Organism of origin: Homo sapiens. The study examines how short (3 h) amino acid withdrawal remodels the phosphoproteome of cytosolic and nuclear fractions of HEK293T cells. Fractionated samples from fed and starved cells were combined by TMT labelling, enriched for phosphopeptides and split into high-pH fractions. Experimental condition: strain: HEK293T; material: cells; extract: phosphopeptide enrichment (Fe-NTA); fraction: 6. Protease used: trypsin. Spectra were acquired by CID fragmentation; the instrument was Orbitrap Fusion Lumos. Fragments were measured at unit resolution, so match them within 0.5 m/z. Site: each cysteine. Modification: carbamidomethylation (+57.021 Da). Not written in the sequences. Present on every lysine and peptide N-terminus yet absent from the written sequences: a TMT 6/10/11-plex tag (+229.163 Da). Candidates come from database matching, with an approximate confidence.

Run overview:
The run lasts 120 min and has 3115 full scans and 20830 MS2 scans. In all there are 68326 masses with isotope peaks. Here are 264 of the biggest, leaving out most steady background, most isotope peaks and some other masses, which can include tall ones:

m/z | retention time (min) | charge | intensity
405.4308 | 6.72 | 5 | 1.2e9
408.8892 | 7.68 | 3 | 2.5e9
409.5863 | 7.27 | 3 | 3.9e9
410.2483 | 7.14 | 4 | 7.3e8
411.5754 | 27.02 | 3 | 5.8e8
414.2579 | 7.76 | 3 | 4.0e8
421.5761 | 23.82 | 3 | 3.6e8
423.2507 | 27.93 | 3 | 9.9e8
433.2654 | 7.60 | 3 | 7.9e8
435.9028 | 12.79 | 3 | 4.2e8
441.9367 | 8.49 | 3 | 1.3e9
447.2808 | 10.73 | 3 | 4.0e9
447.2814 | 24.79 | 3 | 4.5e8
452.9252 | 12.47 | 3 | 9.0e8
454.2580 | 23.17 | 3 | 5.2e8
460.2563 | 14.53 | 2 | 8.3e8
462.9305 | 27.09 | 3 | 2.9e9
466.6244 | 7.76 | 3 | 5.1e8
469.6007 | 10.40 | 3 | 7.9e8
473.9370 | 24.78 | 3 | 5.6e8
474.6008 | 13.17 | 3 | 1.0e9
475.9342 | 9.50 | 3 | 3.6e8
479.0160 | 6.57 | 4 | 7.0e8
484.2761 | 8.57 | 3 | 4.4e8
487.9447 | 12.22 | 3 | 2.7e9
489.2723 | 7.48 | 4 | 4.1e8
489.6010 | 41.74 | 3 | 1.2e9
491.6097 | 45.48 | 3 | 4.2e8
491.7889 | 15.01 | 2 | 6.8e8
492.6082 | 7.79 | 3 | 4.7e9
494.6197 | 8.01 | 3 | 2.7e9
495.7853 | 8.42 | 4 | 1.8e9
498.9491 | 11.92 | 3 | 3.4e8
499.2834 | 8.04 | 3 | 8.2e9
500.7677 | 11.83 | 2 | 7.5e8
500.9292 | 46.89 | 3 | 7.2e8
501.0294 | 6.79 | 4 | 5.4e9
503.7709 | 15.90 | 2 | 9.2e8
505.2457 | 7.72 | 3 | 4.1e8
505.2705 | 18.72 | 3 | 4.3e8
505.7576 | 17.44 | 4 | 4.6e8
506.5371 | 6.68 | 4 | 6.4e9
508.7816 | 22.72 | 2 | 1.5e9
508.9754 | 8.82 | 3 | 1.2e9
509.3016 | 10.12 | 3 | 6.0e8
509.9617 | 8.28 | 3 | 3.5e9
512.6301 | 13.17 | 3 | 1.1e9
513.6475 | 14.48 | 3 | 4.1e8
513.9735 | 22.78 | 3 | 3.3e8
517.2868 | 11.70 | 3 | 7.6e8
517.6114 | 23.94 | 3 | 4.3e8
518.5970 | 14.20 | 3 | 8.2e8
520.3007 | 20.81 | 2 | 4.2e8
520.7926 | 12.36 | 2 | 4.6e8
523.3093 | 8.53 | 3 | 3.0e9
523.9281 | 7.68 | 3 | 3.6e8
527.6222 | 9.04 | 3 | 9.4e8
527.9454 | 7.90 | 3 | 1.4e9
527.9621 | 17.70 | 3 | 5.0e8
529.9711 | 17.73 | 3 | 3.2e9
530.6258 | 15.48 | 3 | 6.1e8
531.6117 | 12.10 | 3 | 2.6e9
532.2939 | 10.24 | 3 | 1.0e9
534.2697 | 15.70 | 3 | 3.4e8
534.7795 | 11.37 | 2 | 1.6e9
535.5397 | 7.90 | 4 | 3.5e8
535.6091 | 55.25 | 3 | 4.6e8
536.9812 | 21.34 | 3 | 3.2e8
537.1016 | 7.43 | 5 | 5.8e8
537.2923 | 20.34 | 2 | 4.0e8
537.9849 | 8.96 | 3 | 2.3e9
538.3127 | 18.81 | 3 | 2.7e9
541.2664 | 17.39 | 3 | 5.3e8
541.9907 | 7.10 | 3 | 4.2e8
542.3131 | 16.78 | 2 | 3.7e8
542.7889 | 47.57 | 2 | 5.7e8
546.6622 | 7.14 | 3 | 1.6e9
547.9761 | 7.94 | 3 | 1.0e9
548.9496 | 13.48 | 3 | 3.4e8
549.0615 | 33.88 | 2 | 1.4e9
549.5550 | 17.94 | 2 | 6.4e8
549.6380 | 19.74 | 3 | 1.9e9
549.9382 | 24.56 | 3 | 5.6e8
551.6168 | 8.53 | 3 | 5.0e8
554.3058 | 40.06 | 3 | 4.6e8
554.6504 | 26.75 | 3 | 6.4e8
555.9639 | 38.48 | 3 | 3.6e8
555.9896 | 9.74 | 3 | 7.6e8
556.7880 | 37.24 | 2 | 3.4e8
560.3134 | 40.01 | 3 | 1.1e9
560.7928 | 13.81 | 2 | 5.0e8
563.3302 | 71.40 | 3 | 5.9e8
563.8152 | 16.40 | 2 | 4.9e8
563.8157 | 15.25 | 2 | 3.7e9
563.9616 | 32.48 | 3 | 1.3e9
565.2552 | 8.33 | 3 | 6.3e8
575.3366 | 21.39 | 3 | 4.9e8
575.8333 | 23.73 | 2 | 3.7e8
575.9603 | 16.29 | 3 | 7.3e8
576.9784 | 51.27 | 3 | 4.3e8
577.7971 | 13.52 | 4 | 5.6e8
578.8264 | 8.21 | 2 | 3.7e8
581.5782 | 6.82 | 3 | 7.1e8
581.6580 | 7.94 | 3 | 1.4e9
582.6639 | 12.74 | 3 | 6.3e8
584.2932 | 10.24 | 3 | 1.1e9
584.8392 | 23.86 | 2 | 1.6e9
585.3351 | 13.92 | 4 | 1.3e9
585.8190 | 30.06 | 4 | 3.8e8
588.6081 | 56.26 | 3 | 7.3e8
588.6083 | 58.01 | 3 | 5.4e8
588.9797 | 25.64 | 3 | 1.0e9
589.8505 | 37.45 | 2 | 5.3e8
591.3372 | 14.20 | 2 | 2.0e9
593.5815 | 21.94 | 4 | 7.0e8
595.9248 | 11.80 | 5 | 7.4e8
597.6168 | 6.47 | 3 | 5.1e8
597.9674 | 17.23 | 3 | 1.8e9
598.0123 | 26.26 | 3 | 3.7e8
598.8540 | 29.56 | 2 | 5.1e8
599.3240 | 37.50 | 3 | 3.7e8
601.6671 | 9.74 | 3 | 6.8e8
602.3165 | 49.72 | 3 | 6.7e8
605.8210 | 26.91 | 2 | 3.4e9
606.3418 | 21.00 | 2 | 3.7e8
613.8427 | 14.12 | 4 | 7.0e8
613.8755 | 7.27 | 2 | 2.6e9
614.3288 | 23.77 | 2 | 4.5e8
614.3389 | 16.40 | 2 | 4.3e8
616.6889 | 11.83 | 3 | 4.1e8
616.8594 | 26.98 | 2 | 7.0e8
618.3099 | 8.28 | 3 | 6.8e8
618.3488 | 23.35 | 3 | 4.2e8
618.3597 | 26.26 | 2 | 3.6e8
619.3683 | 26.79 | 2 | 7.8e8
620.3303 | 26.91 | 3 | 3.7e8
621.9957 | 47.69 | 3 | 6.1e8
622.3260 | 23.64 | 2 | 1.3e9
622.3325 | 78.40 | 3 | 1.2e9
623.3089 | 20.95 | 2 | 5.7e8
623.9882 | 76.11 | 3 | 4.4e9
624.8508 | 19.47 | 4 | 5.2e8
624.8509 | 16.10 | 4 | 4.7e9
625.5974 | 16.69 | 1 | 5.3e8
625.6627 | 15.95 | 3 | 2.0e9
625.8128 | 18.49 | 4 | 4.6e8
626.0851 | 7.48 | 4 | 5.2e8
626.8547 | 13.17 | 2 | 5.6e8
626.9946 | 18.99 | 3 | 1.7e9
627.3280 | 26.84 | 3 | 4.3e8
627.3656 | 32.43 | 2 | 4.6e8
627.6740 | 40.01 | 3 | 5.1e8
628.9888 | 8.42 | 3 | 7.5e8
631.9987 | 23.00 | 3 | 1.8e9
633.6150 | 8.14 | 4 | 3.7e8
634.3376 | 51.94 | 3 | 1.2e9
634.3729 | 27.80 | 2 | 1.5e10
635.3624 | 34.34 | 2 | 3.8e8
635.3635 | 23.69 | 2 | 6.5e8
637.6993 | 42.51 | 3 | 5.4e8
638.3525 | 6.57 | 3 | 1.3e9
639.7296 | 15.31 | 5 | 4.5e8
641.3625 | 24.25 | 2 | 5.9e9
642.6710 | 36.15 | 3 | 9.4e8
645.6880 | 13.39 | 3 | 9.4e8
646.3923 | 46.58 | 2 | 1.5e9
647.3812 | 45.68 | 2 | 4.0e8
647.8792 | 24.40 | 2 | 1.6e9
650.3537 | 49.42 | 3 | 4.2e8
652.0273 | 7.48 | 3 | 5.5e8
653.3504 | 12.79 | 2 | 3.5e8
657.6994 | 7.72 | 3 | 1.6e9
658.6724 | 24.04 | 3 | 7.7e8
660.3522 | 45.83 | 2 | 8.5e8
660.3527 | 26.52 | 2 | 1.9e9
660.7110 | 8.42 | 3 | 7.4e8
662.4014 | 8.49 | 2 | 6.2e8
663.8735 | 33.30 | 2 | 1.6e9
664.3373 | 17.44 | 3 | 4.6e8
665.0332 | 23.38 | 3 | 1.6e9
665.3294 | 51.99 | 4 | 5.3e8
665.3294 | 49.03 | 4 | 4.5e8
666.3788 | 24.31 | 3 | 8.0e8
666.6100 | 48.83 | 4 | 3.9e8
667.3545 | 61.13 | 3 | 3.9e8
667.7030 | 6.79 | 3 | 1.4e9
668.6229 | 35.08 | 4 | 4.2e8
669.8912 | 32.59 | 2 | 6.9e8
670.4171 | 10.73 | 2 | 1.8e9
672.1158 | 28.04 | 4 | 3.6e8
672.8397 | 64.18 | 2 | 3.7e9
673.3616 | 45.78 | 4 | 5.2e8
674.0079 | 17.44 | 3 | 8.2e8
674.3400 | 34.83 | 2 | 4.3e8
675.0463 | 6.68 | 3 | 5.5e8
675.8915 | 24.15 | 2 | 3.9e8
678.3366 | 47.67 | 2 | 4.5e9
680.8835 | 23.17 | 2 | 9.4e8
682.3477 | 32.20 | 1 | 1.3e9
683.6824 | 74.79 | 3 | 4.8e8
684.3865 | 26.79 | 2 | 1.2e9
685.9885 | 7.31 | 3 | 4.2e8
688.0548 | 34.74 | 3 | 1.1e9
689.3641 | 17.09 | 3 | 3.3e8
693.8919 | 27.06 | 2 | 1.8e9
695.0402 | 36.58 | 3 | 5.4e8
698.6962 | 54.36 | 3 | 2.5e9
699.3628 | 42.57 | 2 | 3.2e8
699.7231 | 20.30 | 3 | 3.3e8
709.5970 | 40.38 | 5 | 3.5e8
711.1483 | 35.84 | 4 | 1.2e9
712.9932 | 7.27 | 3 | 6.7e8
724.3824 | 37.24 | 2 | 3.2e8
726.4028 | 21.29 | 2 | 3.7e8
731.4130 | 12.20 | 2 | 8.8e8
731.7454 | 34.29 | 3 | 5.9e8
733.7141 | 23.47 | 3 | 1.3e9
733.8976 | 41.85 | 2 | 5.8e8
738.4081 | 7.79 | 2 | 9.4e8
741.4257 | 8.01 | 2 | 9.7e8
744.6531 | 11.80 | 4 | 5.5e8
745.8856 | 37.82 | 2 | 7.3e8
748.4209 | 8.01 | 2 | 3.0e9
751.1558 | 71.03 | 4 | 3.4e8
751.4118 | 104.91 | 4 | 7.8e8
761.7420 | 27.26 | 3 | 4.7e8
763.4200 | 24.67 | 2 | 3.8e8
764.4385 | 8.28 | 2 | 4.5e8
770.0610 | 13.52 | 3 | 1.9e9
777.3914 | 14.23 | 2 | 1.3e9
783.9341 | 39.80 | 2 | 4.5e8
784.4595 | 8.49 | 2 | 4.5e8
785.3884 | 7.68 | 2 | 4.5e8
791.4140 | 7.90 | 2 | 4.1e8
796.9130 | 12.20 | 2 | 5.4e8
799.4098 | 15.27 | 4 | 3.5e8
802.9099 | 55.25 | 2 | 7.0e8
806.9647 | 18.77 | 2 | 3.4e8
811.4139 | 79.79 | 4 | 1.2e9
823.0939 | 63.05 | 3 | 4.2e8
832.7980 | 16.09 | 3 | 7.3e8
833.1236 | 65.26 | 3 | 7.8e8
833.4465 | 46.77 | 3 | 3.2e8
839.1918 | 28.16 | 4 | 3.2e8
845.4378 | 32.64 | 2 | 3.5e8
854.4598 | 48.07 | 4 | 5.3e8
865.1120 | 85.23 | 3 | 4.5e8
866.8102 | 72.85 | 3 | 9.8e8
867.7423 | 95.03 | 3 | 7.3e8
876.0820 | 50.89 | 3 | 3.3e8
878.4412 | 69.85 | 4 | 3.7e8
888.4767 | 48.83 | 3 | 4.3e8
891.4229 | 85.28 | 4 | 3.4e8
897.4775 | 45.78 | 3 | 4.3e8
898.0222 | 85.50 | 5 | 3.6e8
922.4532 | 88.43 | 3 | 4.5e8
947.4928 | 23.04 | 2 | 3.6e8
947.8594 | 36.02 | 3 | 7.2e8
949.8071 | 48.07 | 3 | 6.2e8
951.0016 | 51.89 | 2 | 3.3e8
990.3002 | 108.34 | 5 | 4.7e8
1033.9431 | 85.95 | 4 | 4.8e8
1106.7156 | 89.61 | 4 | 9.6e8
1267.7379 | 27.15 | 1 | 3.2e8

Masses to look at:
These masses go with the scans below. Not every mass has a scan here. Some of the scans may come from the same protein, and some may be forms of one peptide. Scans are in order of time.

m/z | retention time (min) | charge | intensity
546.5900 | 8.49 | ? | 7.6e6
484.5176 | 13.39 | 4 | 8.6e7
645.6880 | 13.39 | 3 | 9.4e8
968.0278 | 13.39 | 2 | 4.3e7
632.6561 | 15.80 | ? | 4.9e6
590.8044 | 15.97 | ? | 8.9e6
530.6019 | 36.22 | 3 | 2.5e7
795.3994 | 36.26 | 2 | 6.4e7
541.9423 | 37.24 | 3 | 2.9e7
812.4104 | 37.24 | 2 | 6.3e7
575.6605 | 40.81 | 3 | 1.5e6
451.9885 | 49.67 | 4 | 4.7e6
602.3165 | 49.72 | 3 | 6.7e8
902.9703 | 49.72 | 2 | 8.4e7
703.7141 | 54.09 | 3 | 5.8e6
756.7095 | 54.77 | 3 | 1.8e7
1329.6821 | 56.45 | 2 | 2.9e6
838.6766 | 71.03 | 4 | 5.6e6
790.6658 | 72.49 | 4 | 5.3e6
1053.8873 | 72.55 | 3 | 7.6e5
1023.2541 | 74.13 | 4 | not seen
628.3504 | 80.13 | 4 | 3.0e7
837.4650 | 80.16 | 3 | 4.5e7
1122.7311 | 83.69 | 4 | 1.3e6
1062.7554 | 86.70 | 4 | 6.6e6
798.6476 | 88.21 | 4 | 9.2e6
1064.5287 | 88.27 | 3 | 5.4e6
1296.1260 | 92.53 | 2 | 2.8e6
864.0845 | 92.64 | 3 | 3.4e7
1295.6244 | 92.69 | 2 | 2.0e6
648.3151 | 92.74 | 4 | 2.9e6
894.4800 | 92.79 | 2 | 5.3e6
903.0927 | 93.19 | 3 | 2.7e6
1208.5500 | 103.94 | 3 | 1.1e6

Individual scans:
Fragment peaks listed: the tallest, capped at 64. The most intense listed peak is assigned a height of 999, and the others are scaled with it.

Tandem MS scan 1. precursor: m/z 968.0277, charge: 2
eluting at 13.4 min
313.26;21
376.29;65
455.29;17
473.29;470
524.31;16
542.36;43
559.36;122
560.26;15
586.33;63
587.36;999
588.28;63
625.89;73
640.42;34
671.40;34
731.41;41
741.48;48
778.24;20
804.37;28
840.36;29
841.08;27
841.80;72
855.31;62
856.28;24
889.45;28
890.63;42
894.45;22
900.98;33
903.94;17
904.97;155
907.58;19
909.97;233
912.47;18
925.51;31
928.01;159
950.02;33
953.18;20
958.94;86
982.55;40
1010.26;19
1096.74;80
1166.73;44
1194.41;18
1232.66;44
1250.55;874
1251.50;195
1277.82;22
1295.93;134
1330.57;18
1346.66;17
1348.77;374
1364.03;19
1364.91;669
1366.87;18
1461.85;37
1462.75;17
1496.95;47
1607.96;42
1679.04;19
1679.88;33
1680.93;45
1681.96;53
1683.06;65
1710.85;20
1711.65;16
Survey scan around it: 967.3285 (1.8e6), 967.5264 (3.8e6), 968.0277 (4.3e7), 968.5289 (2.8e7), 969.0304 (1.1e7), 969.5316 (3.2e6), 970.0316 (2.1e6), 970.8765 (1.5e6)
What each peak is: y1 376.29; y2 473.29; y3 640.42; y11 1348.77; b1 587.36; b3 741.48; b5 925.51; b6 982.55; b8 1166.73; b10 1462.75; y2-H2O 455.29; y3-H3PO4 542.36; y4-H3PO4 671.40; y6-H3PO4 855.31; y7-H3PO4 912.47; y11-H3PO4 1250.55; y11-H2O 1330.57; y11-H3PO4²⁺ 625.89; b5-H2O 907.58; b9-H2O 1277.82; b10-H3PO4 1364.91; b11-H3PO4 1461.85; b11-H3PO4²⁺ 731.41; a1 559.36; precursor-H2O²⁺ 958.94; b1 iso1 588.28
Candidate sequences:
1. KPGPSGPSES[Phospho]PK: 99%

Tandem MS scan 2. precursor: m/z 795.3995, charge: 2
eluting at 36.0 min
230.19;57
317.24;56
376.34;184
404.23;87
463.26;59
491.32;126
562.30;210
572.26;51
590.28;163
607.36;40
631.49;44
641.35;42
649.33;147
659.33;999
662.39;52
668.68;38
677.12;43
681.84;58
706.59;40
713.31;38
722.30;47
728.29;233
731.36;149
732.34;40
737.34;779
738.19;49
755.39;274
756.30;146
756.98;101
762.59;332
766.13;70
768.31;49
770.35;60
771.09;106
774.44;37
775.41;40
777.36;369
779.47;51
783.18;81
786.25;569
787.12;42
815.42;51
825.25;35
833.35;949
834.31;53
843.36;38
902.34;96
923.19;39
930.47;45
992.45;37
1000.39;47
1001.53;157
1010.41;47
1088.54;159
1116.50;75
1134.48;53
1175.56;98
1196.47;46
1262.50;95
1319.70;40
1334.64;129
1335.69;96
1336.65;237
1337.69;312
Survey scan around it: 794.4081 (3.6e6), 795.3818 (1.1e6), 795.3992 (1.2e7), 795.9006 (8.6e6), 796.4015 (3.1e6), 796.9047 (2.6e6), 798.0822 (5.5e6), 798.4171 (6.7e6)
What each peak is: y2 562.30; y3 649.33; y5 833.35; b1 317.24; b2 404.23; b3 491.32; b4 590.28; y5-H2O 815.42; y6-H3PO4 902.34; y7-H3PO4 1001.53; y8-H3PO4 1088.54; y9-H3PO4 1175.56; b4-H2O 572.26; b5-H3PO4 659.33; b7-H3PO4 843.36; b8-H3PO4 930.47; b8-H2O 1010.41; b9-H3PO4 1116.50; b9-H2O 1196.47; a3 463.26; y1 or a2 376.34; precursor-H2O²⁺ 786.25; y5 iso1 834.31
Candidate sequences:
1. SSSVS[Phospho]PSSWK: 98%

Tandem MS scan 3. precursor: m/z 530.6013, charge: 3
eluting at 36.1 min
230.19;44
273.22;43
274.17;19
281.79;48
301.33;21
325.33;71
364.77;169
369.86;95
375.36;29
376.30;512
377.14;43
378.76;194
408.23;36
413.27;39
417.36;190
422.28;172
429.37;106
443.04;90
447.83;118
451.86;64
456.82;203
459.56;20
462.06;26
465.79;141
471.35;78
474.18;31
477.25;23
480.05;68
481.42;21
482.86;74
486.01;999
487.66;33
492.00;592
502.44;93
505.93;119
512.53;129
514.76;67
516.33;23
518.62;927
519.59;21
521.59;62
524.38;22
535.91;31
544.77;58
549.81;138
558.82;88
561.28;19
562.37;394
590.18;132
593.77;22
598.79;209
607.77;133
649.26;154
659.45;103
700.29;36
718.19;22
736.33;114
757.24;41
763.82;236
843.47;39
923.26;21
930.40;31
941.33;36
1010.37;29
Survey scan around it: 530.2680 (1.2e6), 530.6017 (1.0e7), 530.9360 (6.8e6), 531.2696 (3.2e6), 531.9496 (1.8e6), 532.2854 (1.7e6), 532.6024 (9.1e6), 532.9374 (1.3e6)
The same neutral mass as scan 2, in a different charge state and at about the same time. Shared peaks include that scan's b4, y2 and y3.
What each peak is: y1 376.30; y2 562.37; y3 649.26; y4 736.33; y5²⁺ 417.36; y8²⁺ 593.77; b4 590.18; b5 757.24; b7 941.33; b7²⁺ 471.35; b8²⁺ 514.76; b9²⁺ 607.77; y6-H3PO4²⁺ 451.86; y8-H3PO4²⁺ 544.77; b6-H3PO4²⁺ 378.76; b7-H3PO4 843.47; b7-H3PO4²⁺ 422.28; b8-H3PO4 930.40; b8-H2O 1010.37; b8-H3PO4²⁺ 465.79; b8-H2O²⁺ 505.93; b9-H3PO4²⁺ 558.82; b9-H2O²⁺ 598.79; y1 iso1 377.14
Candidate sequences:
1. SSSVS[Phospho]PSSWK: 98%

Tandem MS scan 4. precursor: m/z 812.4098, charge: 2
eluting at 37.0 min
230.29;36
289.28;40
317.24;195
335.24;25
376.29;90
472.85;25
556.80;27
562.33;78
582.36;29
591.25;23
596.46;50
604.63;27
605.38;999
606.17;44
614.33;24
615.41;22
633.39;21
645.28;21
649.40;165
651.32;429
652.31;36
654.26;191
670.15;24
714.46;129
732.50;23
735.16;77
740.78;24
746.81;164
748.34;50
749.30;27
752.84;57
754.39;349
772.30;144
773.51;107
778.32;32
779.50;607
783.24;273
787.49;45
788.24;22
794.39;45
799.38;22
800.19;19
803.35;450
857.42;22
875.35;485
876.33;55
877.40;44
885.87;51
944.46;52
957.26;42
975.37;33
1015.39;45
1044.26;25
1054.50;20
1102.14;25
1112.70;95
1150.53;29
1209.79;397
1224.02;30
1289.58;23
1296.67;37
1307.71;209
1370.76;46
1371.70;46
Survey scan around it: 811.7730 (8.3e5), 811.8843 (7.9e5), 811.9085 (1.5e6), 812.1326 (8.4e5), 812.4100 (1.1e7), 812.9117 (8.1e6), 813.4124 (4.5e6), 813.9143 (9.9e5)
What each peak is: y1 376.29; y2 562.33; y3 649.40; y4 778.32; y5 875.35; y9 1307.71; y9²⁺ 654.26; b1 317.24; b4 582.36; b7 975.37; y5-H2O 857.42; y6-H3PO4 944.46; y6-H3PO4²⁺ 472.85; y8-H3PO4 1112.70; y8-H3PO4²⁺ 556.80; y9-H3PO4 1209.79; y9-H2O 1289.58; y9-H3PO4²⁺ 605.38; b5-H3PO4 651.32; b6-H3PO4 748.34; b9-H3PO4 1150.53; a1 289.28; precursor-H2O²⁺ 803.35; b5-H3PO4 iso1 652.31; y5 iso1 876.33
Candidate sequences:
1. SPPAS[Phospho]PESWK: 99%

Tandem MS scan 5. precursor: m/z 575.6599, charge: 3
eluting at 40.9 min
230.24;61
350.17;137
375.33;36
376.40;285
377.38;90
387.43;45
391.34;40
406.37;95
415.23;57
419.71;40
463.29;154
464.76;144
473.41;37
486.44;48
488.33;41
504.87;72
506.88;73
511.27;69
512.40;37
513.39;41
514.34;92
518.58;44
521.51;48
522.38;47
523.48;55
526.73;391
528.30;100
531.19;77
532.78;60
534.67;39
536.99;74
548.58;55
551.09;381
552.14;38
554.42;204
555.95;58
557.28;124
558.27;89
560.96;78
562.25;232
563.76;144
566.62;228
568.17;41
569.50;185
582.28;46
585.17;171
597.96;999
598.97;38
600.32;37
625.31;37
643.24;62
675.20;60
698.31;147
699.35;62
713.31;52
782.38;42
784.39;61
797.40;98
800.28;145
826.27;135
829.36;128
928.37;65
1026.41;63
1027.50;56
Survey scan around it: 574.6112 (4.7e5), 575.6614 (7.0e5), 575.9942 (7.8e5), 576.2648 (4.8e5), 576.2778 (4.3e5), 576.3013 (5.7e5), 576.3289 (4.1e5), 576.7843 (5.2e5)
What each peak is: y2 562.25; y3²⁺ 350.17; y5²⁺ 463.29; y6²⁺ 506.88; y7²⁺ 563.76; y10²⁺ 698.31; b4 600.32; b5 713.31; b6 800.28; b8 1026.41; y7-H2O²⁺ 554.42
Candidate sequences:
1. TAPTLSPEHWK: 75%
2. another sequence or form: 25%

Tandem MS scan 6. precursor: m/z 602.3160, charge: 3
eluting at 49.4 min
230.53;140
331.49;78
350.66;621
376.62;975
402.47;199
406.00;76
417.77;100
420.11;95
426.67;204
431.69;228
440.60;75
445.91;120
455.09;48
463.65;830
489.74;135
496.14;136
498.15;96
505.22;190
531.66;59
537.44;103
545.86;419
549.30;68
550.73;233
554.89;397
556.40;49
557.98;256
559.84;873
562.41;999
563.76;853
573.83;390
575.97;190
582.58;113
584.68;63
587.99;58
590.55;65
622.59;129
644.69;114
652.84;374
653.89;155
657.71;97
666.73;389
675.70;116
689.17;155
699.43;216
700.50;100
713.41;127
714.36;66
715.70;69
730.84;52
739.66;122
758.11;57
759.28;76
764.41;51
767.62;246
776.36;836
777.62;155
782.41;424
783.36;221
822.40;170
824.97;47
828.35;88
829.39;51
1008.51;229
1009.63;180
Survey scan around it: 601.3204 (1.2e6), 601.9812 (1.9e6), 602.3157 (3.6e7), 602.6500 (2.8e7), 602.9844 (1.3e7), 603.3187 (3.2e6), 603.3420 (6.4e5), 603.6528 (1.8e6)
What each peak is: y1 376.62; y2 562.41; y3 699.43; y3²⁺ 350.66; y4 828.35; y5²⁺ 463.65; b1 331.49; b2 402.47; b5 713.41; b7²⁺ 489.74; b9²⁺ 622.59; b10²⁺ 715.70; y6-H3PO4²⁺ 498.15; y10-H3PO4²⁺ 689.17; b7-H3PO4²⁺ 440.60; b8-H3PO4²⁺ 505.22; b10-H3PO4²⁺ 666.73; y3 iso1 700.50; b5 iso1 714.36; y4 iso1 829.39
Candidate sequences:
1. TAPTLS[Phospho]PEHWK: 95%

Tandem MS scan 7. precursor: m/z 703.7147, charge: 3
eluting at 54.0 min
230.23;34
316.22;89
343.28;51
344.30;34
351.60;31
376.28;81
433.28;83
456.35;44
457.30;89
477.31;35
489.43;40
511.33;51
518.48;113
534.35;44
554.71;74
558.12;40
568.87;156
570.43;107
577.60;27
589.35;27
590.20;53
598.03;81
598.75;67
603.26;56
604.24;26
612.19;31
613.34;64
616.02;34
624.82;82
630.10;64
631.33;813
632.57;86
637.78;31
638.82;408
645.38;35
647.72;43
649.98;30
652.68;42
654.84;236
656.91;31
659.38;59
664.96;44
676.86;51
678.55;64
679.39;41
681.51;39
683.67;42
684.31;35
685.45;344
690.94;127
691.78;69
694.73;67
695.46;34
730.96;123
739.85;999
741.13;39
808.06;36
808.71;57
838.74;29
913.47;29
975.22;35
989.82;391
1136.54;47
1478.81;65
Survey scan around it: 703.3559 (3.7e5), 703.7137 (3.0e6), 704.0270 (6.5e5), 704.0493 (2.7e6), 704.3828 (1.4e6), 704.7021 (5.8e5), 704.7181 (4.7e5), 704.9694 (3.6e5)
What each peak is: y1 376.28; y2 433.28; y3 534.35; y4 631.33; y4²⁺ 316.22; b4 645.38; b8 1136.54; b8²⁺ 568.87; b12 1478.81; b12²⁺ 739.85; y4-H2O 613.34; y5-NH3 685.45; b10-H3PO4²⁺ 598.75; b10-H2O²⁺ 638.82; b11-H2O²⁺ 695.46; b12-H3PO4²⁺ 690.94; b12-H2O²⁺ 730.96
Candidate sequences:
1. TVQSNS[Phospho]PISALAPTGK: 95%

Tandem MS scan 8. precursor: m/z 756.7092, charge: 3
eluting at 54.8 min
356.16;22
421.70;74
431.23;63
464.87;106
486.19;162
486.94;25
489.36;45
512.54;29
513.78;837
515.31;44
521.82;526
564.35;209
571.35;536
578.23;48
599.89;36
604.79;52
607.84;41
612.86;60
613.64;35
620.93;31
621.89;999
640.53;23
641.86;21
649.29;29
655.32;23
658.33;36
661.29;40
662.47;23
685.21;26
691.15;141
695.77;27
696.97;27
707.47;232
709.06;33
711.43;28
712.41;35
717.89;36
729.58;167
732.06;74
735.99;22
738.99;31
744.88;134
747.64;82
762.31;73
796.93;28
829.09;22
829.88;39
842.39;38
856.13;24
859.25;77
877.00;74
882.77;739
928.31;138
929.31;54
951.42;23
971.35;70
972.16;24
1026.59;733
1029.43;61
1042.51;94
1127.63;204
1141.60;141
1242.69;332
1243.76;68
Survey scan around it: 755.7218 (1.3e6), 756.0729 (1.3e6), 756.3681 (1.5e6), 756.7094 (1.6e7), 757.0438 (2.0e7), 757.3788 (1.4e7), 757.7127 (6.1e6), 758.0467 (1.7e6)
What each peak is: y3 431.23; y4 578.23; y6 762.31; y8 1026.59; y8²⁺ 513.78; y9 1127.63; y9²⁺ 564.35; y11²⁺ 649.29; b4 658.33; b5 729.58; b6 842.39; b7²⁺ 486.19; b8 1042.51; b8²⁺ 521.82; b9 1141.60; b10 1242.69; b10²⁺ 621.89; y8-H3PO4 928.31; y8-H3PO4²⁺ 464.87; y9-H3PO4 1029.43; y9-H3PO4²⁺ 515.31; b5-H2O 711.43; b5-NH3 712.41; b12-H2O²⁺ 744.88; b3 or b9²⁺ 571.35; b10 iso1 1243.76
Candidate sequences:
1. VNQSALEAVTPS[Phospho]PSFQQR: 95%
2. VNQSALEAVTPSPS[Phospho]FQQR: 5%

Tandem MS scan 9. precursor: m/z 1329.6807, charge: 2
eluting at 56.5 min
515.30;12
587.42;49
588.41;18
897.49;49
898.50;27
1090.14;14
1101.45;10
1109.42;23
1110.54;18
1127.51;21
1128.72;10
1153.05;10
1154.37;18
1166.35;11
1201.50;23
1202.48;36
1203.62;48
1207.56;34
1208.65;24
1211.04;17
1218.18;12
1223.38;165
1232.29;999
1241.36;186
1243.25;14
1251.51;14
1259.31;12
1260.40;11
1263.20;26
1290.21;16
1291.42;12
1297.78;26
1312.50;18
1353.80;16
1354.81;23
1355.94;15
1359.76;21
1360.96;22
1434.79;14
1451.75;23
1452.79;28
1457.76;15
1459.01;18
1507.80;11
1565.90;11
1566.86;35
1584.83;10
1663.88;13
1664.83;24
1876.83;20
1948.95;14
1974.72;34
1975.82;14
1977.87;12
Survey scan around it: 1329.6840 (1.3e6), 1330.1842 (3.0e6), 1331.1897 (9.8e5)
What each peak is: y4 515.30; y9 1451.75; y10 1566.86; b1 587.42; b7 1207.56; y9-H3PO4 1353.80; y11-H3PO4 1565.90; y14-H3PO4 1876.83; b5-H3PO4 897.49; b1 iso1 588.41; b5-H3PO4 iso1 898.50; b7 iso1 1208.65
Candidate sequences:
1. KPSGS[Phospho]PDLWKLS[Phospho]PDQR: 75%
2. KPS[Phospho]GSPDLWKLS[Phospho]PDQR: 15%

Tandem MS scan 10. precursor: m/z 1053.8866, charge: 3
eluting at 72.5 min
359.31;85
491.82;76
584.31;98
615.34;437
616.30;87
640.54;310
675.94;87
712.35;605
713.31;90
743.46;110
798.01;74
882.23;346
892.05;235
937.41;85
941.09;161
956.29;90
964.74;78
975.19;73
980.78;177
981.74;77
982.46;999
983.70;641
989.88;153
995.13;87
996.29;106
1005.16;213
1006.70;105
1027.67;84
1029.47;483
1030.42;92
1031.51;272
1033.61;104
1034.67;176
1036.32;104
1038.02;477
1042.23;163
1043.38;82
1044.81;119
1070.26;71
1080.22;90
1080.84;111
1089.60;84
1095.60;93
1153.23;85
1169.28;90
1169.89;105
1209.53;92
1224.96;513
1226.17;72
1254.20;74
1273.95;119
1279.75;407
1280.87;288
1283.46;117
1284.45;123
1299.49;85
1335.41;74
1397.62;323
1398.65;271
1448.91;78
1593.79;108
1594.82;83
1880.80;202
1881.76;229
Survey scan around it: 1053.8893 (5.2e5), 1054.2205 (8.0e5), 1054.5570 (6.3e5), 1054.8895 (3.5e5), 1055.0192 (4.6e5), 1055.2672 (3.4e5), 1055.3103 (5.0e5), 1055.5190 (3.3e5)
What each peak is: y4 615.34; y5 743.46; y8 982.46; y8²⁺ 491.82; y9 1095.60; y11 1279.75; y11²⁺ 640.54; y12²⁺ 675.94; y16²⁺ 882.23; y23²⁺ 1224.96; b3 584.31; b4 712.35; b10 1284.45; b11 1397.62; b13 1593.79; b16 1880.80; b16²⁺ 941.09; b17²⁺ 989.88; b19²⁺ 1089.60; b16-H3PO4²⁺ 892.05; b9-H2O or b22²⁺ 1209.53; y4 iso1 616.30; b4 iso1 713.31; y11 iso1 1280.87; b11 iso1 1398.65; b13 iso1 1594.82; b16 iso1 1881.76
Candidate sequences:
1. EPQQPPS[Phospho]PGGLPVSEAPSLPAAQPAAK: 99%

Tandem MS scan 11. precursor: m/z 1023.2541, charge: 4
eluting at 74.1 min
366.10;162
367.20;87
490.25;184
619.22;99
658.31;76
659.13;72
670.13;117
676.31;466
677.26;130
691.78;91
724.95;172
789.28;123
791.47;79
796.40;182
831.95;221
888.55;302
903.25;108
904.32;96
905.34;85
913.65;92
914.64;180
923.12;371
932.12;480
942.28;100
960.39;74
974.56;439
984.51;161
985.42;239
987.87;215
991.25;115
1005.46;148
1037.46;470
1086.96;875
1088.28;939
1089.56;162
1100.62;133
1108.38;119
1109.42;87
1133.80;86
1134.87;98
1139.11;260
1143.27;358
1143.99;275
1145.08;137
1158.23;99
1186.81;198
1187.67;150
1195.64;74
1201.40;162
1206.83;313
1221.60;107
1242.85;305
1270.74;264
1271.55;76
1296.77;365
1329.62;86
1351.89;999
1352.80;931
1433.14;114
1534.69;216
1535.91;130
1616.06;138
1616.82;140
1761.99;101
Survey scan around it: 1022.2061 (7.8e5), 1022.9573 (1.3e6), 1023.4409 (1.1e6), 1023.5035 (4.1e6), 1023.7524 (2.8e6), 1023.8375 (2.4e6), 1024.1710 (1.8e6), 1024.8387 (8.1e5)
What each peak is: y3 490.25; y4 619.22; y5 676.31; y6 789.28; b11²⁺ 670.13; b17²⁺ 987.87; b18²⁺ 1037.46; b19²⁺ 1086.96; b20²⁺ 1143.27; b21²⁺ 1186.81; y5-H2O 658.31; y8-NH3 974.56; y5 iso1 677.26
Candidate sequences:
1. LIAASSRPNQASSEGQFVVLSSSQS[Phospho]EESDLGEGGK: 25%
2. LIAASSRPNQASSEGQFVVLSSSQSEES[Phospho]DLGEGGK: 25%
3. LIAASSRPNQASSEGQFVVLSSS[Phospho]QSEESDLGEGGK: 20%
4. LIAASSRPNQASSEGQFVVLSS[Phospho]SQSEESDLGEGGK: 10%
5. another sequence or form: 20%

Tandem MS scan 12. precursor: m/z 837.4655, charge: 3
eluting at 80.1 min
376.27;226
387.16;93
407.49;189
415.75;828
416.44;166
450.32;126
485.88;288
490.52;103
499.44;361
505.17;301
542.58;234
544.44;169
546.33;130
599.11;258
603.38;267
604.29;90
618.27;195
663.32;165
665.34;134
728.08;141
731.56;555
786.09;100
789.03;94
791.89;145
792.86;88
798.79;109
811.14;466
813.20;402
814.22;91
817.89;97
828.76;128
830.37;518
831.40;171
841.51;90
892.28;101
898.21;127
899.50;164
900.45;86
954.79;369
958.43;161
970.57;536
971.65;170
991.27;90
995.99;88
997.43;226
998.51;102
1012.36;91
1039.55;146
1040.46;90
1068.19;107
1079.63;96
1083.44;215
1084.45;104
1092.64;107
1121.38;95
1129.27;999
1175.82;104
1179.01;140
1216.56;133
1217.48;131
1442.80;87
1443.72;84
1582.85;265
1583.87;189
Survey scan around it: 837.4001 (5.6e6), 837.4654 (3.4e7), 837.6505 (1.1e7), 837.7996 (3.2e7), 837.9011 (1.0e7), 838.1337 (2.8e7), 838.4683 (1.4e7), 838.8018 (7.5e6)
What each peak is: y1 376.27; y4 997.43; y4²⁺ 499.44; b2 505.17; b3 618.27; b5 830.37; b6 958.43; b7²⁺ 544.44; b8 1216.56; b9²⁺ 665.34; b10 1442.80; b14²⁺ 1068.19; y4-H3PO4 899.50; y4-H3PO4²⁺ 450.32; y5-H3PO4 970.57; y9-H3PO4²⁺ 728.08; y12-H3PO4²⁺ 898.21; y13-H3PO4²⁺ 954.79; y3²⁺ or b5²⁺ 415.75; y5-H3PO4²⁺ or y9-H3PO4³⁺ 485.88; y7-H3PO4²⁺ or y12-H3PO4³⁺ 599.11; b12-H3PO4²⁺ or y10-H3PO4²⁺ 791.89; b12-H3PO4 or y10-H3PO4 1582.85; b5 iso1 831.40; y4-H3PO4 iso1 900.45; y5-H3PO4 iso1 971.65; y4 iso1 998.51; b10 iso1 1443.72
Candidate sequences:
1. CDILVQEELLAS[Phospho]PKK: 99%

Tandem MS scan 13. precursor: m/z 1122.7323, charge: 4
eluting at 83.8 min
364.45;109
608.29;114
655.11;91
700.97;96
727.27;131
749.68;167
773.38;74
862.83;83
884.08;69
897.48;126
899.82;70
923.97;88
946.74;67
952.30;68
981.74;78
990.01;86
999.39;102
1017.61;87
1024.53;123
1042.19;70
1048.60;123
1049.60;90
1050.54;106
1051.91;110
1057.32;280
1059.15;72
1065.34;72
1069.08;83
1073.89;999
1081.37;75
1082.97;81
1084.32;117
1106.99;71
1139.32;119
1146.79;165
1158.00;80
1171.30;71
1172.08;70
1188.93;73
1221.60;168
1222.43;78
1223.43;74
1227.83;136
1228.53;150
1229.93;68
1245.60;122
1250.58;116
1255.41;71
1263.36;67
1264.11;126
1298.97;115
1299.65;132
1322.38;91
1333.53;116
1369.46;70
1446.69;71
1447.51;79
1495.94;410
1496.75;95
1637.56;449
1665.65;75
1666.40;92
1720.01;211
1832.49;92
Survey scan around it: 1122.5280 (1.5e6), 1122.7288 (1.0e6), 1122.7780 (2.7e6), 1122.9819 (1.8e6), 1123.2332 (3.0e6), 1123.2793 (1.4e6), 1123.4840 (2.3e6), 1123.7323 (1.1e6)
What each peak is: y5 655.11; y11²⁺ 608.29; y15²⁺ 862.83; y18²⁺ 1017.61; y19²⁺ 1073.89; b17²⁺ 990.01; b21²⁺ 1228.53; b22²⁺ 1264.11; b23²⁺ 1298.97; b26²⁺ 1495.94; b28²⁺ 1637.56; y13-H3PO4²⁺ 700.97; y16-H3PO4²⁺ 897.48; b18-H3PO4²⁺ 1024.53; b23-H3PO4²⁺ 1250.58; b24-H3PO4²⁺ 1333.53
Candidate sequences:
1. QSHFPETLGPPSASSPES[Phospho]PVLAAS[Phospho]PEPWGPS[Phospho]PAAS[Phospho]PESR: 40%
2. QSHFPETLGPPSASSPES[Phospho]PVLAAS[Phospho]PEPWGPS[Phospho]PAASPES[Phospho]R: 10%
3. QSHFPETLGPPSASS[Phospho]PESPVLAAS[Phospho]PEPWGPS[Phospho]PAAS[Phospho]PESR: 10%
4. QSHFPETLGPPSASSPES[Phospho]PVLAAS[Phospho]PEPWGPSPAAS[Phospho]PES[Phospho]R: 5%
5. another sequence or form: 35%

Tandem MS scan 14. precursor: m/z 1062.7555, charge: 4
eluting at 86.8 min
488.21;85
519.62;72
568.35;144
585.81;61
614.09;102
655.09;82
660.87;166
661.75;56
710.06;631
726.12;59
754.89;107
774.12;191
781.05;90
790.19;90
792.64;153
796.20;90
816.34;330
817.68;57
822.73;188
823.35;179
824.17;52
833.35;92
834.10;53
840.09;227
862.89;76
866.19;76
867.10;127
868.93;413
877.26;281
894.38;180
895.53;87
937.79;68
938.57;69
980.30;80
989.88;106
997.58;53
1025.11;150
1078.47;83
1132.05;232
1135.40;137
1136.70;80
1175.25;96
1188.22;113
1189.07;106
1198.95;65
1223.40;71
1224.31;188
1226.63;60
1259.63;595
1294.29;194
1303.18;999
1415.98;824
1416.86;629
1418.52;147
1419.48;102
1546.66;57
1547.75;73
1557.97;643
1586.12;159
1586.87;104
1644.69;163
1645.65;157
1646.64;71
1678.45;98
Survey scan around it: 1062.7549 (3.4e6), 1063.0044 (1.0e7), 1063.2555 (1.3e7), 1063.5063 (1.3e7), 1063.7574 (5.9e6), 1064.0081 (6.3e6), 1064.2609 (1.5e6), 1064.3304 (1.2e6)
What each peak is: y4 488.21; y5 655.09; y6 726.12; y8 894.38; y10 1078.47; y11 1135.40; y11²⁺ 568.35; y13 1418.52; y13²⁺ 710.06; y15 1644.69; b9 1226.63; b9²⁺ 614.09; b13²⁺ 790.19; b14²⁺ 833.35; b17²⁺ 989.88; b20²⁺ 1132.05; b21²⁺ 1188.22; b23²⁺ 1259.63; b26²⁺ 1415.98; b29²⁺ 1586.12; y13-H3PO4²⁺ 660.87; y15-H3PO4 1546.66; y16-H3PO4²⁺ 817.68; b6-NH3 938.57; y15-H3PO4²⁺ or y14²⁺ 774.12; b15²⁺ or y8-NH3 877.26; y8 iso1 895.53; y13 iso1 1419.48; y15 iso1 1645.65
Candidate sequences:
1. QSHFPETLGPPSASSPESPVLAASPEPWGPSPAAS[Phospho]PESR: 85%
2. QSHFPETLGPPSASSPESPVLAASPEPWGPSPAASPES[Phospho]R: 10%

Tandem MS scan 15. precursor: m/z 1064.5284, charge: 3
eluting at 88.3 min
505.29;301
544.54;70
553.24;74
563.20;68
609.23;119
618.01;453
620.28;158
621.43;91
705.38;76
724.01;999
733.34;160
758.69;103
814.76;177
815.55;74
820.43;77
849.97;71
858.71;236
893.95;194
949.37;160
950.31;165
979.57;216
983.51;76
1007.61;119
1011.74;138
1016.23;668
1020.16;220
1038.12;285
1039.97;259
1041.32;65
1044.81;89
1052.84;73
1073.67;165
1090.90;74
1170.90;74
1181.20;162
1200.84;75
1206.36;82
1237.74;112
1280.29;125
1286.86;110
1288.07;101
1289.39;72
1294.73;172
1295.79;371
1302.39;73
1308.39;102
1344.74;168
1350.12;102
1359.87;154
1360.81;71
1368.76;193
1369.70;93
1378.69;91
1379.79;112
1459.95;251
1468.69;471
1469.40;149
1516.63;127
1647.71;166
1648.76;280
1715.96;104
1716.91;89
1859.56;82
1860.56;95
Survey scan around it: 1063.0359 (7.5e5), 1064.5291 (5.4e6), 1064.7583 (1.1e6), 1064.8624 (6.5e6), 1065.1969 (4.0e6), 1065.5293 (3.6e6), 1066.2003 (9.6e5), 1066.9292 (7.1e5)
What each peak is: y2 505.29; y5²⁺ 553.24; y6²⁺ 618.01; y8²⁺ 724.01; b3 563.20; b6 820.43; b7 949.37; b11 1378.69; b16²⁺ 979.57; y11-H3PO4 1715.96; y12-H3PO4²⁺ 893.95; y13-H2O²⁺ 1007.61; y17-H3PO4²⁺ 1181.20; y20-H2O²⁺ 1379.79; b14-H3PO4 1647.71; b21-H3PO4²⁺ 1359.87; a5 705.38; y3 or b4 620.28; b5 or b12²⁺ 733.34; y14-H3PO4²⁺ or y13²⁺ 1016.23; b19-H3PO4²⁺ or y18-H3PO4²⁺ 1237.74; y18²⁺ or b19²⁺ 1286.86; y11-H3PO4 iso1 1716.91
Candidate sequences:
1. EGFGLSENPFASLS[Phospho]PDEQKDEK: 90%
2. EGFGLSENPFAS[Phospho]LSPDEQKDEK: 5%

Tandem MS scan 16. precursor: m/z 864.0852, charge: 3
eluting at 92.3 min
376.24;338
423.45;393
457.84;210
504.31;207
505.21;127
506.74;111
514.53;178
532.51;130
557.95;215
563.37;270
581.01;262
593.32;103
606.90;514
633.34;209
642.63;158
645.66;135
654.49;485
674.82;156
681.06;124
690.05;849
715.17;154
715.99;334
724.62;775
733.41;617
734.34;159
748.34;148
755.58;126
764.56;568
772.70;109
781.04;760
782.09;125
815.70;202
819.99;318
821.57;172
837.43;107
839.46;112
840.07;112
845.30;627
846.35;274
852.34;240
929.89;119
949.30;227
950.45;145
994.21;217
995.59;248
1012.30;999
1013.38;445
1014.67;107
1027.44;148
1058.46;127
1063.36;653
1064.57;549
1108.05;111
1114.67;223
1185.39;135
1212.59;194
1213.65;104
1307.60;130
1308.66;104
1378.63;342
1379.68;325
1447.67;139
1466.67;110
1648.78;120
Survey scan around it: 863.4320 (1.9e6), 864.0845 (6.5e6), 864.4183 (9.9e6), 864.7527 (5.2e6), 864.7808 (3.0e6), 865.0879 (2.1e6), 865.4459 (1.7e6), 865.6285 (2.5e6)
Relative to scan 15, this peptide measures about 601.33 Da lighter. Shared peaks include scan 15's b7 and b11. Moved by the same mass, divided by the ion's charge: scan 15's y8²⁺ to 423.45 (y5²⁺ here).
What each peak is: y1 376.24; y2 504.31; y3 633.34; y4 748.34; y5 845.30; y5²⁺ 423.45; y6 1012.30; y6²⁺ 506.74; y8 1212.59; y8²⁺ 606.90; y9²⁺ 642.63; y10²⁺ 715.99; y11²⁺ 764.56; y12²⁺ 821.57; y16²⁺ 1014.67; b7 949.30; b8 1063.36; b9²⁺ 581.01; b10 1307.60; b10²⁺ 654.49; b11 1378.63; b11²⁺ 690.05; y6-H2O 994.21; y6-H3PO4²⁺ 457.84; y7-H3PO4 1027.44; y8-H3PO4²⁺ 557.95; y9-H3PO4²⁺ 593.32; b12-H2O 1447.67; b13-H2O²⁺ 781.04; y7²⁺ or b3 563.37; b5-H2O or y11-H3PO4²⁺ 715.17; b12²⁺ or b5 733.41; y5 iso1 846.35; b7 iso1 950.45; y6 iso1 1013.38; y8 iso1 1213.65; b10 iso1 1308.66; b11 iso1 1379.68
Candidate sequences:
1. EGFGLSENPFASLS[Phospho]PDEQK: 99%

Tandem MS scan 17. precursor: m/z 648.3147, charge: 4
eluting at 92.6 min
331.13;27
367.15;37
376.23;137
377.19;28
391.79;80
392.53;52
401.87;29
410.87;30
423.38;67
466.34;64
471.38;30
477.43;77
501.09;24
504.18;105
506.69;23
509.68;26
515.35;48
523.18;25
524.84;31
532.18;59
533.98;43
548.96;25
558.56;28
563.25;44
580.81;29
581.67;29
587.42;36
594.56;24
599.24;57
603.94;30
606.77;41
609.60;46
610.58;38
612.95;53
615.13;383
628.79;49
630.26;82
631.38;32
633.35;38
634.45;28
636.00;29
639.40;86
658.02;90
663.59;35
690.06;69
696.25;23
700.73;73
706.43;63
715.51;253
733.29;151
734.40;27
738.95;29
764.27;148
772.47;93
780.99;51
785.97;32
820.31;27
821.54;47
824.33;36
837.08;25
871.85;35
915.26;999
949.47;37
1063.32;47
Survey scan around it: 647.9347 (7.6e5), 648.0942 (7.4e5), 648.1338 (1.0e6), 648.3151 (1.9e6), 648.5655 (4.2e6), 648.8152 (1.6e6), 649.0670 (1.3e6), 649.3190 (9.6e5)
Same neutral mass as scan 16, in a different charge state and at about the same time. Shared peaks include that scan's b7, b8, y1, y2 and y11²⁺.
What each peak is: y1 376.23; y2 504.18; y11²⁺ 764.27; b6 820.31; b7 949.47; b8 1063.32; y12-H3PO4²⁺ 772.47; a1 331.13; y3-H2O or b15³⁺ 615.13; b5 or b12²⁺ 733.29; y1 iso1 377.19
Candidate sequences:
1. EGFGLSENPFASLS[Phospho]PDEQK: 65%
2. EGFGLSENPFAS[Phospho]LSPDEQK: 35%

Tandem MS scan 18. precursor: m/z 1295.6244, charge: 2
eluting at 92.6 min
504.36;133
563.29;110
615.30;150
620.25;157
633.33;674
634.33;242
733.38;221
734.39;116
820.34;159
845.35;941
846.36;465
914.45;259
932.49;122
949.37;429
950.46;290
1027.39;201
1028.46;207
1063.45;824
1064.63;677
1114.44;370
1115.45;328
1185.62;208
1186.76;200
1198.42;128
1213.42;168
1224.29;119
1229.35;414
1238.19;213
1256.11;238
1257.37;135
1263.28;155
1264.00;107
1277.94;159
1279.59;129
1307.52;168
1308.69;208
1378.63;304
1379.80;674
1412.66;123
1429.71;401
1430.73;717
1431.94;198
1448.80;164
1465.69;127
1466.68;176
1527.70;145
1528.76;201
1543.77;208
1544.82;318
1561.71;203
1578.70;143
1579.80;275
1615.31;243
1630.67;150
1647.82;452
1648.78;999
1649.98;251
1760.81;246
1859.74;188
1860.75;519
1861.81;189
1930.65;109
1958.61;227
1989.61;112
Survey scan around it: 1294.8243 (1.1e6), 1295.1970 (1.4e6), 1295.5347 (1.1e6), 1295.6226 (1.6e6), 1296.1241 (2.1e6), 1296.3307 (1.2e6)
Same neutral mass as scan 16, in a different charge state and at about the same time. Shared peaks include that scan's b7, b8, b10, b11, y2, y3 and y5.
What each peak is: y2 504.36; y3 633.33; y5 845.35; y10 1430.73; y11 1527.70; b3 563.29; b4 620.25; b5 733.38; b6 820.34; b7 949.37; b8 1063.45; b10 1307.52; b11 1378.63; b12 1465.69; b13 1578.70; y3-H2O 615.30; y6-H3PO4 914.45; y7-H3PO4 1027.39; y8-H3PO4 1114.44; y9-H3PO4 1185.62; y10-H2O 1412.66; y11-H3PO4 1429.71; y12-H3PO4 1543.77; b13-NH3 1561.71; b14-H3PO4 1647.82; a10 1279.59; y3 iso1 634.33; b5 iso1 734.39; y5 iso1 846.36; b7 iso1 950.46; b8 iso1 1064.63; y8-H3PO4 iso1 1115.45
Candidate sequences:
1. EGFGLSENPFASLS[Phospho]PDEQK: 99%

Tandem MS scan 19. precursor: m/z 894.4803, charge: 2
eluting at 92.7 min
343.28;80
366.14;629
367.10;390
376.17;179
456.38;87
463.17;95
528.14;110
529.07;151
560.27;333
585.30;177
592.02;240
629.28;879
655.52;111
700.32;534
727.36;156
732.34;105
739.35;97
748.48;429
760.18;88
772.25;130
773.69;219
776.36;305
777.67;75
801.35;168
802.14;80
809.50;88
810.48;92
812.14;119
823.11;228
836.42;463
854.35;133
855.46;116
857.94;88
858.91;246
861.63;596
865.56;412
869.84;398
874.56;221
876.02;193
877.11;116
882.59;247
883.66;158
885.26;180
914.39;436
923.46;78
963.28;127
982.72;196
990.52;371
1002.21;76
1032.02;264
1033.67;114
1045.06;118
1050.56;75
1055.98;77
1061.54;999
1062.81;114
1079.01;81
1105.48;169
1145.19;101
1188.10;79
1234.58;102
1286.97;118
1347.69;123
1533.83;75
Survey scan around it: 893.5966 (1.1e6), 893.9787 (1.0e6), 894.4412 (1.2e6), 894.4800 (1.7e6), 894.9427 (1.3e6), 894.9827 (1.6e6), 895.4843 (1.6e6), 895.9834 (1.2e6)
What each peak is: y1 376.17; y2 463.17; y4 727.36; b1 343.28; b2 456.38; b3 585.30; b4 700.32; b5 801.35; b6 914.39; b7 1061.54; y4-H3PO4 629.28; y5-H3PO4 776.36; y7-H3PO4 990.52; y8-H3PO4 1105.48; y9-H3PO4 1234.58; y10-H3PO4 1347.69; precursor-H2O²⁺ 885.26
Candidate sequences:
1. LLEDTLFPS[Phospho]SK: 75%
2. LLEDTLFPSS[Phospho]K: 20%

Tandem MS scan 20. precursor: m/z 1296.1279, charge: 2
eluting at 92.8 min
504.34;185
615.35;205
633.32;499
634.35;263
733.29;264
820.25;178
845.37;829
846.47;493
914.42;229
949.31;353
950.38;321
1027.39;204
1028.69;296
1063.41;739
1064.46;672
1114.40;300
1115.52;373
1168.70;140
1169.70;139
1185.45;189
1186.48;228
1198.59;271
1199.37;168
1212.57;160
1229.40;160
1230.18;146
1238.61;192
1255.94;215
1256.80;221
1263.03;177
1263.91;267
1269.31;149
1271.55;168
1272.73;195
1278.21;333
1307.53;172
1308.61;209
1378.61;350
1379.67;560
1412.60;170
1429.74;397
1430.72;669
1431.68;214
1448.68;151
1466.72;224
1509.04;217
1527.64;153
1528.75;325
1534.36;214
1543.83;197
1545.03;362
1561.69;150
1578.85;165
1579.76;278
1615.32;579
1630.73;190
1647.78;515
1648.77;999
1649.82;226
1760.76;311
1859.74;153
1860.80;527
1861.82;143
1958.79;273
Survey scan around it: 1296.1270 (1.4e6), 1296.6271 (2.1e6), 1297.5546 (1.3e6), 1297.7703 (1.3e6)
Compared with scan 18, the neutral mass is about 1.01 Da heavier. Shared peaks include that scan's b5, b6, b7, y2, y3, y5, y10 and y11.
What each peak is: y2 504.34; y3 633.32; y5 845.37; y8 1212.57; y10 1430.72; y11 1527.64; b5 733.29; b6 820.25; b7 949.31; b10 1308.61; b11 1379.67; b12 1466.72; b13 1579.76; b16 1958.79; y3-H2O 615.35; y6-H3PO4 914.42; y7-H3PO4 1027.39; y8-H3PO4 1114.40; y9-H3PO4 1185.45; y10-H2O 1412.60; y11-H3PO4 1429.74; y14-H3PO4 1760.76; b12-H2O 1448.68; b13-H2O 1561.69; b14-H3PO4 1648.77; b16-H3PO4 1860.80; y3 iso1 634.35; y5 iso1 846.47; y10 iso1 1431.68; b14-H3PO4 iso1 1649.82; b16-H3PO4 iso1 1861.82
Candidate sequences:
1. EGFGLSEN[Deamidated]PFASLS[Phospho]PDEQK: 70%
2. EGFGLSENPFASLS[Phospho]PDEQK via the M+1 peak: 20%

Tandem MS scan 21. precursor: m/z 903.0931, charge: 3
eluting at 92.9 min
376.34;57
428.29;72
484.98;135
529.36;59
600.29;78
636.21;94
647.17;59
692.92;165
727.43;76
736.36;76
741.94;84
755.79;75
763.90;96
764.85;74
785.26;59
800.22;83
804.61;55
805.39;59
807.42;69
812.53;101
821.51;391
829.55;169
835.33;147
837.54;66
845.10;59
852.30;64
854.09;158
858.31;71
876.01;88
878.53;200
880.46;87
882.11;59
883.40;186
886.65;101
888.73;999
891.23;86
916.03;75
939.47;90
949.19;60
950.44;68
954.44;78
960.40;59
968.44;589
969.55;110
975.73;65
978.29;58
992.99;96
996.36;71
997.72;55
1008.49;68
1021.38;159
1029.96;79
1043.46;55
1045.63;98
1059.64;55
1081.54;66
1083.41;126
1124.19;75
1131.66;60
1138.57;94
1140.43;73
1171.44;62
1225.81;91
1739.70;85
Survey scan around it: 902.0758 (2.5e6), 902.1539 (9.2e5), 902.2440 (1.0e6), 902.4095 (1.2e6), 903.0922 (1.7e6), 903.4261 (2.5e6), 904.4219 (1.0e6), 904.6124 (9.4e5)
What each peak is: y4 428.29; y5 529.36; y6 600.29; y8 800.22; y10 968.44; y10²⁺ 484.98; y11 1081.54; y12 1138.57; y13 1225.81; y16²⁺ 763.90; y18²⁺ 876.01; y20²⁺ 992.99; b4 636.21; b12²⁺ 741.94; b13²⁺ 785.26; b15 1739.70; b17²⁺ 954.44; b21²⁺ 1140.43; y10-H2O 950.44; b7-H2O 939.47; b8-H2O 996.36; b9-H3PO4 1083.41; b12-H3PO4²⁺ 692.92; b13-H3PO4²⁺ 736.36; b15-H3PO4²⁺ 821.51; b19-H2O²⁺ 1045.63; b21-H2O²⁺ 1131.66; y10 iso1 969.55
Candidate sequences:
1. S[Phospho]PAASSFGS[Phospho]PGFSGLPASLATGPVR: 35%
2. S[Phospho]PAASS[Phospho]FGSPGFSGLPASLATGPVR: 30%
3. S[Phospho]PAAS[Phospho]SFGSPGFSGLPASLATGPVR: 25%

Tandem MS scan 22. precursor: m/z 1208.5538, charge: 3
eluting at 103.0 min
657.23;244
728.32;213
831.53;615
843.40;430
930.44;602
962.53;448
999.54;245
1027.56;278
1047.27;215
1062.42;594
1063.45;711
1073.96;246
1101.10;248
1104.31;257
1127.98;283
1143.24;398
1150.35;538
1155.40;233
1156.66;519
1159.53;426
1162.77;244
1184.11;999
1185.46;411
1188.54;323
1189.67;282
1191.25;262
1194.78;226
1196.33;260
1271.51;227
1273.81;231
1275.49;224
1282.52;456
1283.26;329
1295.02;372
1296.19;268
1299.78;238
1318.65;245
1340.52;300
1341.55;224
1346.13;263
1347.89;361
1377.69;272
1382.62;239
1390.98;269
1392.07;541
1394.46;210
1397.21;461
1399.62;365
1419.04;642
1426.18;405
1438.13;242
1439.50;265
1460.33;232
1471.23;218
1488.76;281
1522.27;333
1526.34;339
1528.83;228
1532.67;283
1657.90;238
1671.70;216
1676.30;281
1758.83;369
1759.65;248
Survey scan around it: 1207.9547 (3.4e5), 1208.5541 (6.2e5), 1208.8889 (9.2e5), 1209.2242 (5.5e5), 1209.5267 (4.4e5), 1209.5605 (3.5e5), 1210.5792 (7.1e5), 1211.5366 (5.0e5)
What each peak is: y6 728.32; y7 843.40; y8 930.44; y10 1156.66; y11 1271.51; y13 1528.83; y14 1657.90; y15 1758.83; y18²⁺ 1027.56; y19²⁺ 1101.10; y22²⁺ 1282.52; y23²⁺ 1340.52; b22²⁺ 1347.89; y22-H2O²⁺ 1273.81; b9-H2O 1155.40; b17-H3PO4²⁺ 999.54; b18-H3PO4²⁺ 1063.45; b19-H3PO4²⁺ 1127.98; b20-H3PO4²⁺ 1185.46; b24-H3PO4²⁺ 1399.62; b29-H3PO4²⁺ 1676.30; b23²⁺ or y24²⁺ 1390.98; y15 iso1 1759.65
Candidate sequences:
1. T[Phospho]SSGSDTDIYSFHSATEQEDLLSDIQQAIR: 35%
2. TSSGS[Phospho]DTDIYSFHSATEQEDLLSDIQQAIR: 15%
3. TS[Phospho]SGSDTDIYSFHSATEQEDLLSDIQQAIR: 15%
4. TSS[Phospho]GSDTDIYSFHSATEQEDLLSDIQQAIR: 15%
5. another sequence or form: 20%

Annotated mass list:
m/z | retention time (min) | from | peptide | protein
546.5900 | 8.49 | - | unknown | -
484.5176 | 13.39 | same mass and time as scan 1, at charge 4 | KPGPSGPSES[Phospho]PK | CHAMP1
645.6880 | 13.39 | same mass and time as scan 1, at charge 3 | KPGPSGPSES[Phospho]PK | CHAMP1
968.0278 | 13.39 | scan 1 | KPGPSGPSES[Phospho]PK | CHAMP1
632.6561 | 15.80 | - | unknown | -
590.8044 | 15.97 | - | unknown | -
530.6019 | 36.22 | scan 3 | SSSVS[Phospho]PSSWK | CHAMP1
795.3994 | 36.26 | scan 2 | SSSVS[Phospho]PSSWK | CHAMP1
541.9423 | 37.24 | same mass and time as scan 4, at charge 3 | SPPAS[Phospho]PESWK | CHAMP1
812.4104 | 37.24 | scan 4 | SPPAS[Phospho]PESWK | CHAMP1
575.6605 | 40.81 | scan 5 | TAPTLSPEHWK (uncertain) | CHAMP1, if the peptide is right
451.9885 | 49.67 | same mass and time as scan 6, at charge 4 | TAPTLS[Phospho]PEHWK | CHAMP1
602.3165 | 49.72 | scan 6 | TAPTLS[Phospho]PEHWK | CHAMP1
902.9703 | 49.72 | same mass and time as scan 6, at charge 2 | TAPTLS[Phospho]PEHWK | CHAMP1
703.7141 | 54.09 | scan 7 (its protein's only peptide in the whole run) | TVQSNS[Phospho]PISALAPTGK | VAPB (rests on one peptide)
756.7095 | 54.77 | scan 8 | VNQSALEAVTPS[Phospho]PSFQQR (site uncertain) | APPL1
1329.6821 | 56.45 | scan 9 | KPSGS[Phospho]PDLWKLS[Phospho]PDQR (site uncertain) | CHAMP1
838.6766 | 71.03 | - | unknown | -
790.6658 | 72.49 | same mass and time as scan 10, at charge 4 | EPQQPPS[Phospho]PGGLPVSEAPSLPAAQPAAK | FMN2
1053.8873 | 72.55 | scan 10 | EPQQPPS[Phospho]PGGLPVSEAPSLPAAQPAAK | FMN2
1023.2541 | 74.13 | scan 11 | LIAASSRPNQASSEGQFVVLSSSQS[Phospho]EESDLGEGGK (site uncertain) | APPL1
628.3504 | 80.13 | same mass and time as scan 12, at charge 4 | CDILVQEELLAS[Phospho]PKK | CHAMP1
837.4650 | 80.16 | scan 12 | CDILVQEELLAS[Phospho]PKK | CHAMP1
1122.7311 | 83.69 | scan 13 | QSHFPETLGPPSASSPES[Phospho]PVLAAS[Phospho]PEPWGPS[Phospho]PAAS[Phospho]PESR (only a guess) | CHAMP1, if the peptide is right
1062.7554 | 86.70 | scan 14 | QSHFPETLGPPSASSPESPVLAASPEPWGPSPAAS[Phospho]PESR (site uncertain) | CHAMP1
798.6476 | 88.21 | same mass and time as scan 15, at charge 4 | EGFGLSENPFASLS[Phospho]PDEQKDEK (site uncertain) | NUP42
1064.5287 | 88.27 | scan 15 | EGFGLSENPFASLS[Phospho]PDEQKDEK (site uncertain) | NUP42
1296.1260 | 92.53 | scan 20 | EGFGLSEN[Deamidated]PFASLS[Phospho]PDEQK (uncertain) | NUP42
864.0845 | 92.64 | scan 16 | EGFGLSENPFASLS[Phospho]PDEQK | NUP42
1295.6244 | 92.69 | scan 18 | EGFGLSENPFASLS[Phospho]PDEQK | NUP42
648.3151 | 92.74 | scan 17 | EGFGLSENPFASLS[Phospho]PDEQK (site uncertain) | NUP42
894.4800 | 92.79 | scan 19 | LLEDTLFPS[Phospho]SK (site uncertain) | CHAMP1
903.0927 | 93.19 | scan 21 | S[Phospho]PAASSFGS[Phospho]PGFSGLPASLATGPVR (site uncertain) | NUP42
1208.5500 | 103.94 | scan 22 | T[Phospho]SSGSDTDIYSFHSATEQEDLLSDIQQAIR (only a guess) | FMN2, if the peptide is right

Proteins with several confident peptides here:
- Scans 1, 2, 3, 4, 6, 9, 12, 14 and 19: 8 peptides of Chromosome alignment-maintaining phosphoprotein 1 (CHAMP1, Q96JM3). These scans cover residues 230-268, 372-391, 400-410, 441-456, 498-509 and 592-617 of its 812 residues. Scans 5 and 13 may belong here too.
- Scans 8 and 11: 2 peptides of DCC-interacting protein 13-alpha (APPL1, Q9UKG1). These scans cover residues 390-407 and 669-703 of its 709 residues.
- Scans 15, 16, 17, 18, 20 and 21: 3 peptides of Nucleoporin NUP42 (NUP42, O15504). These scans cover residues 93-114 and 305-329 of its 423 residues.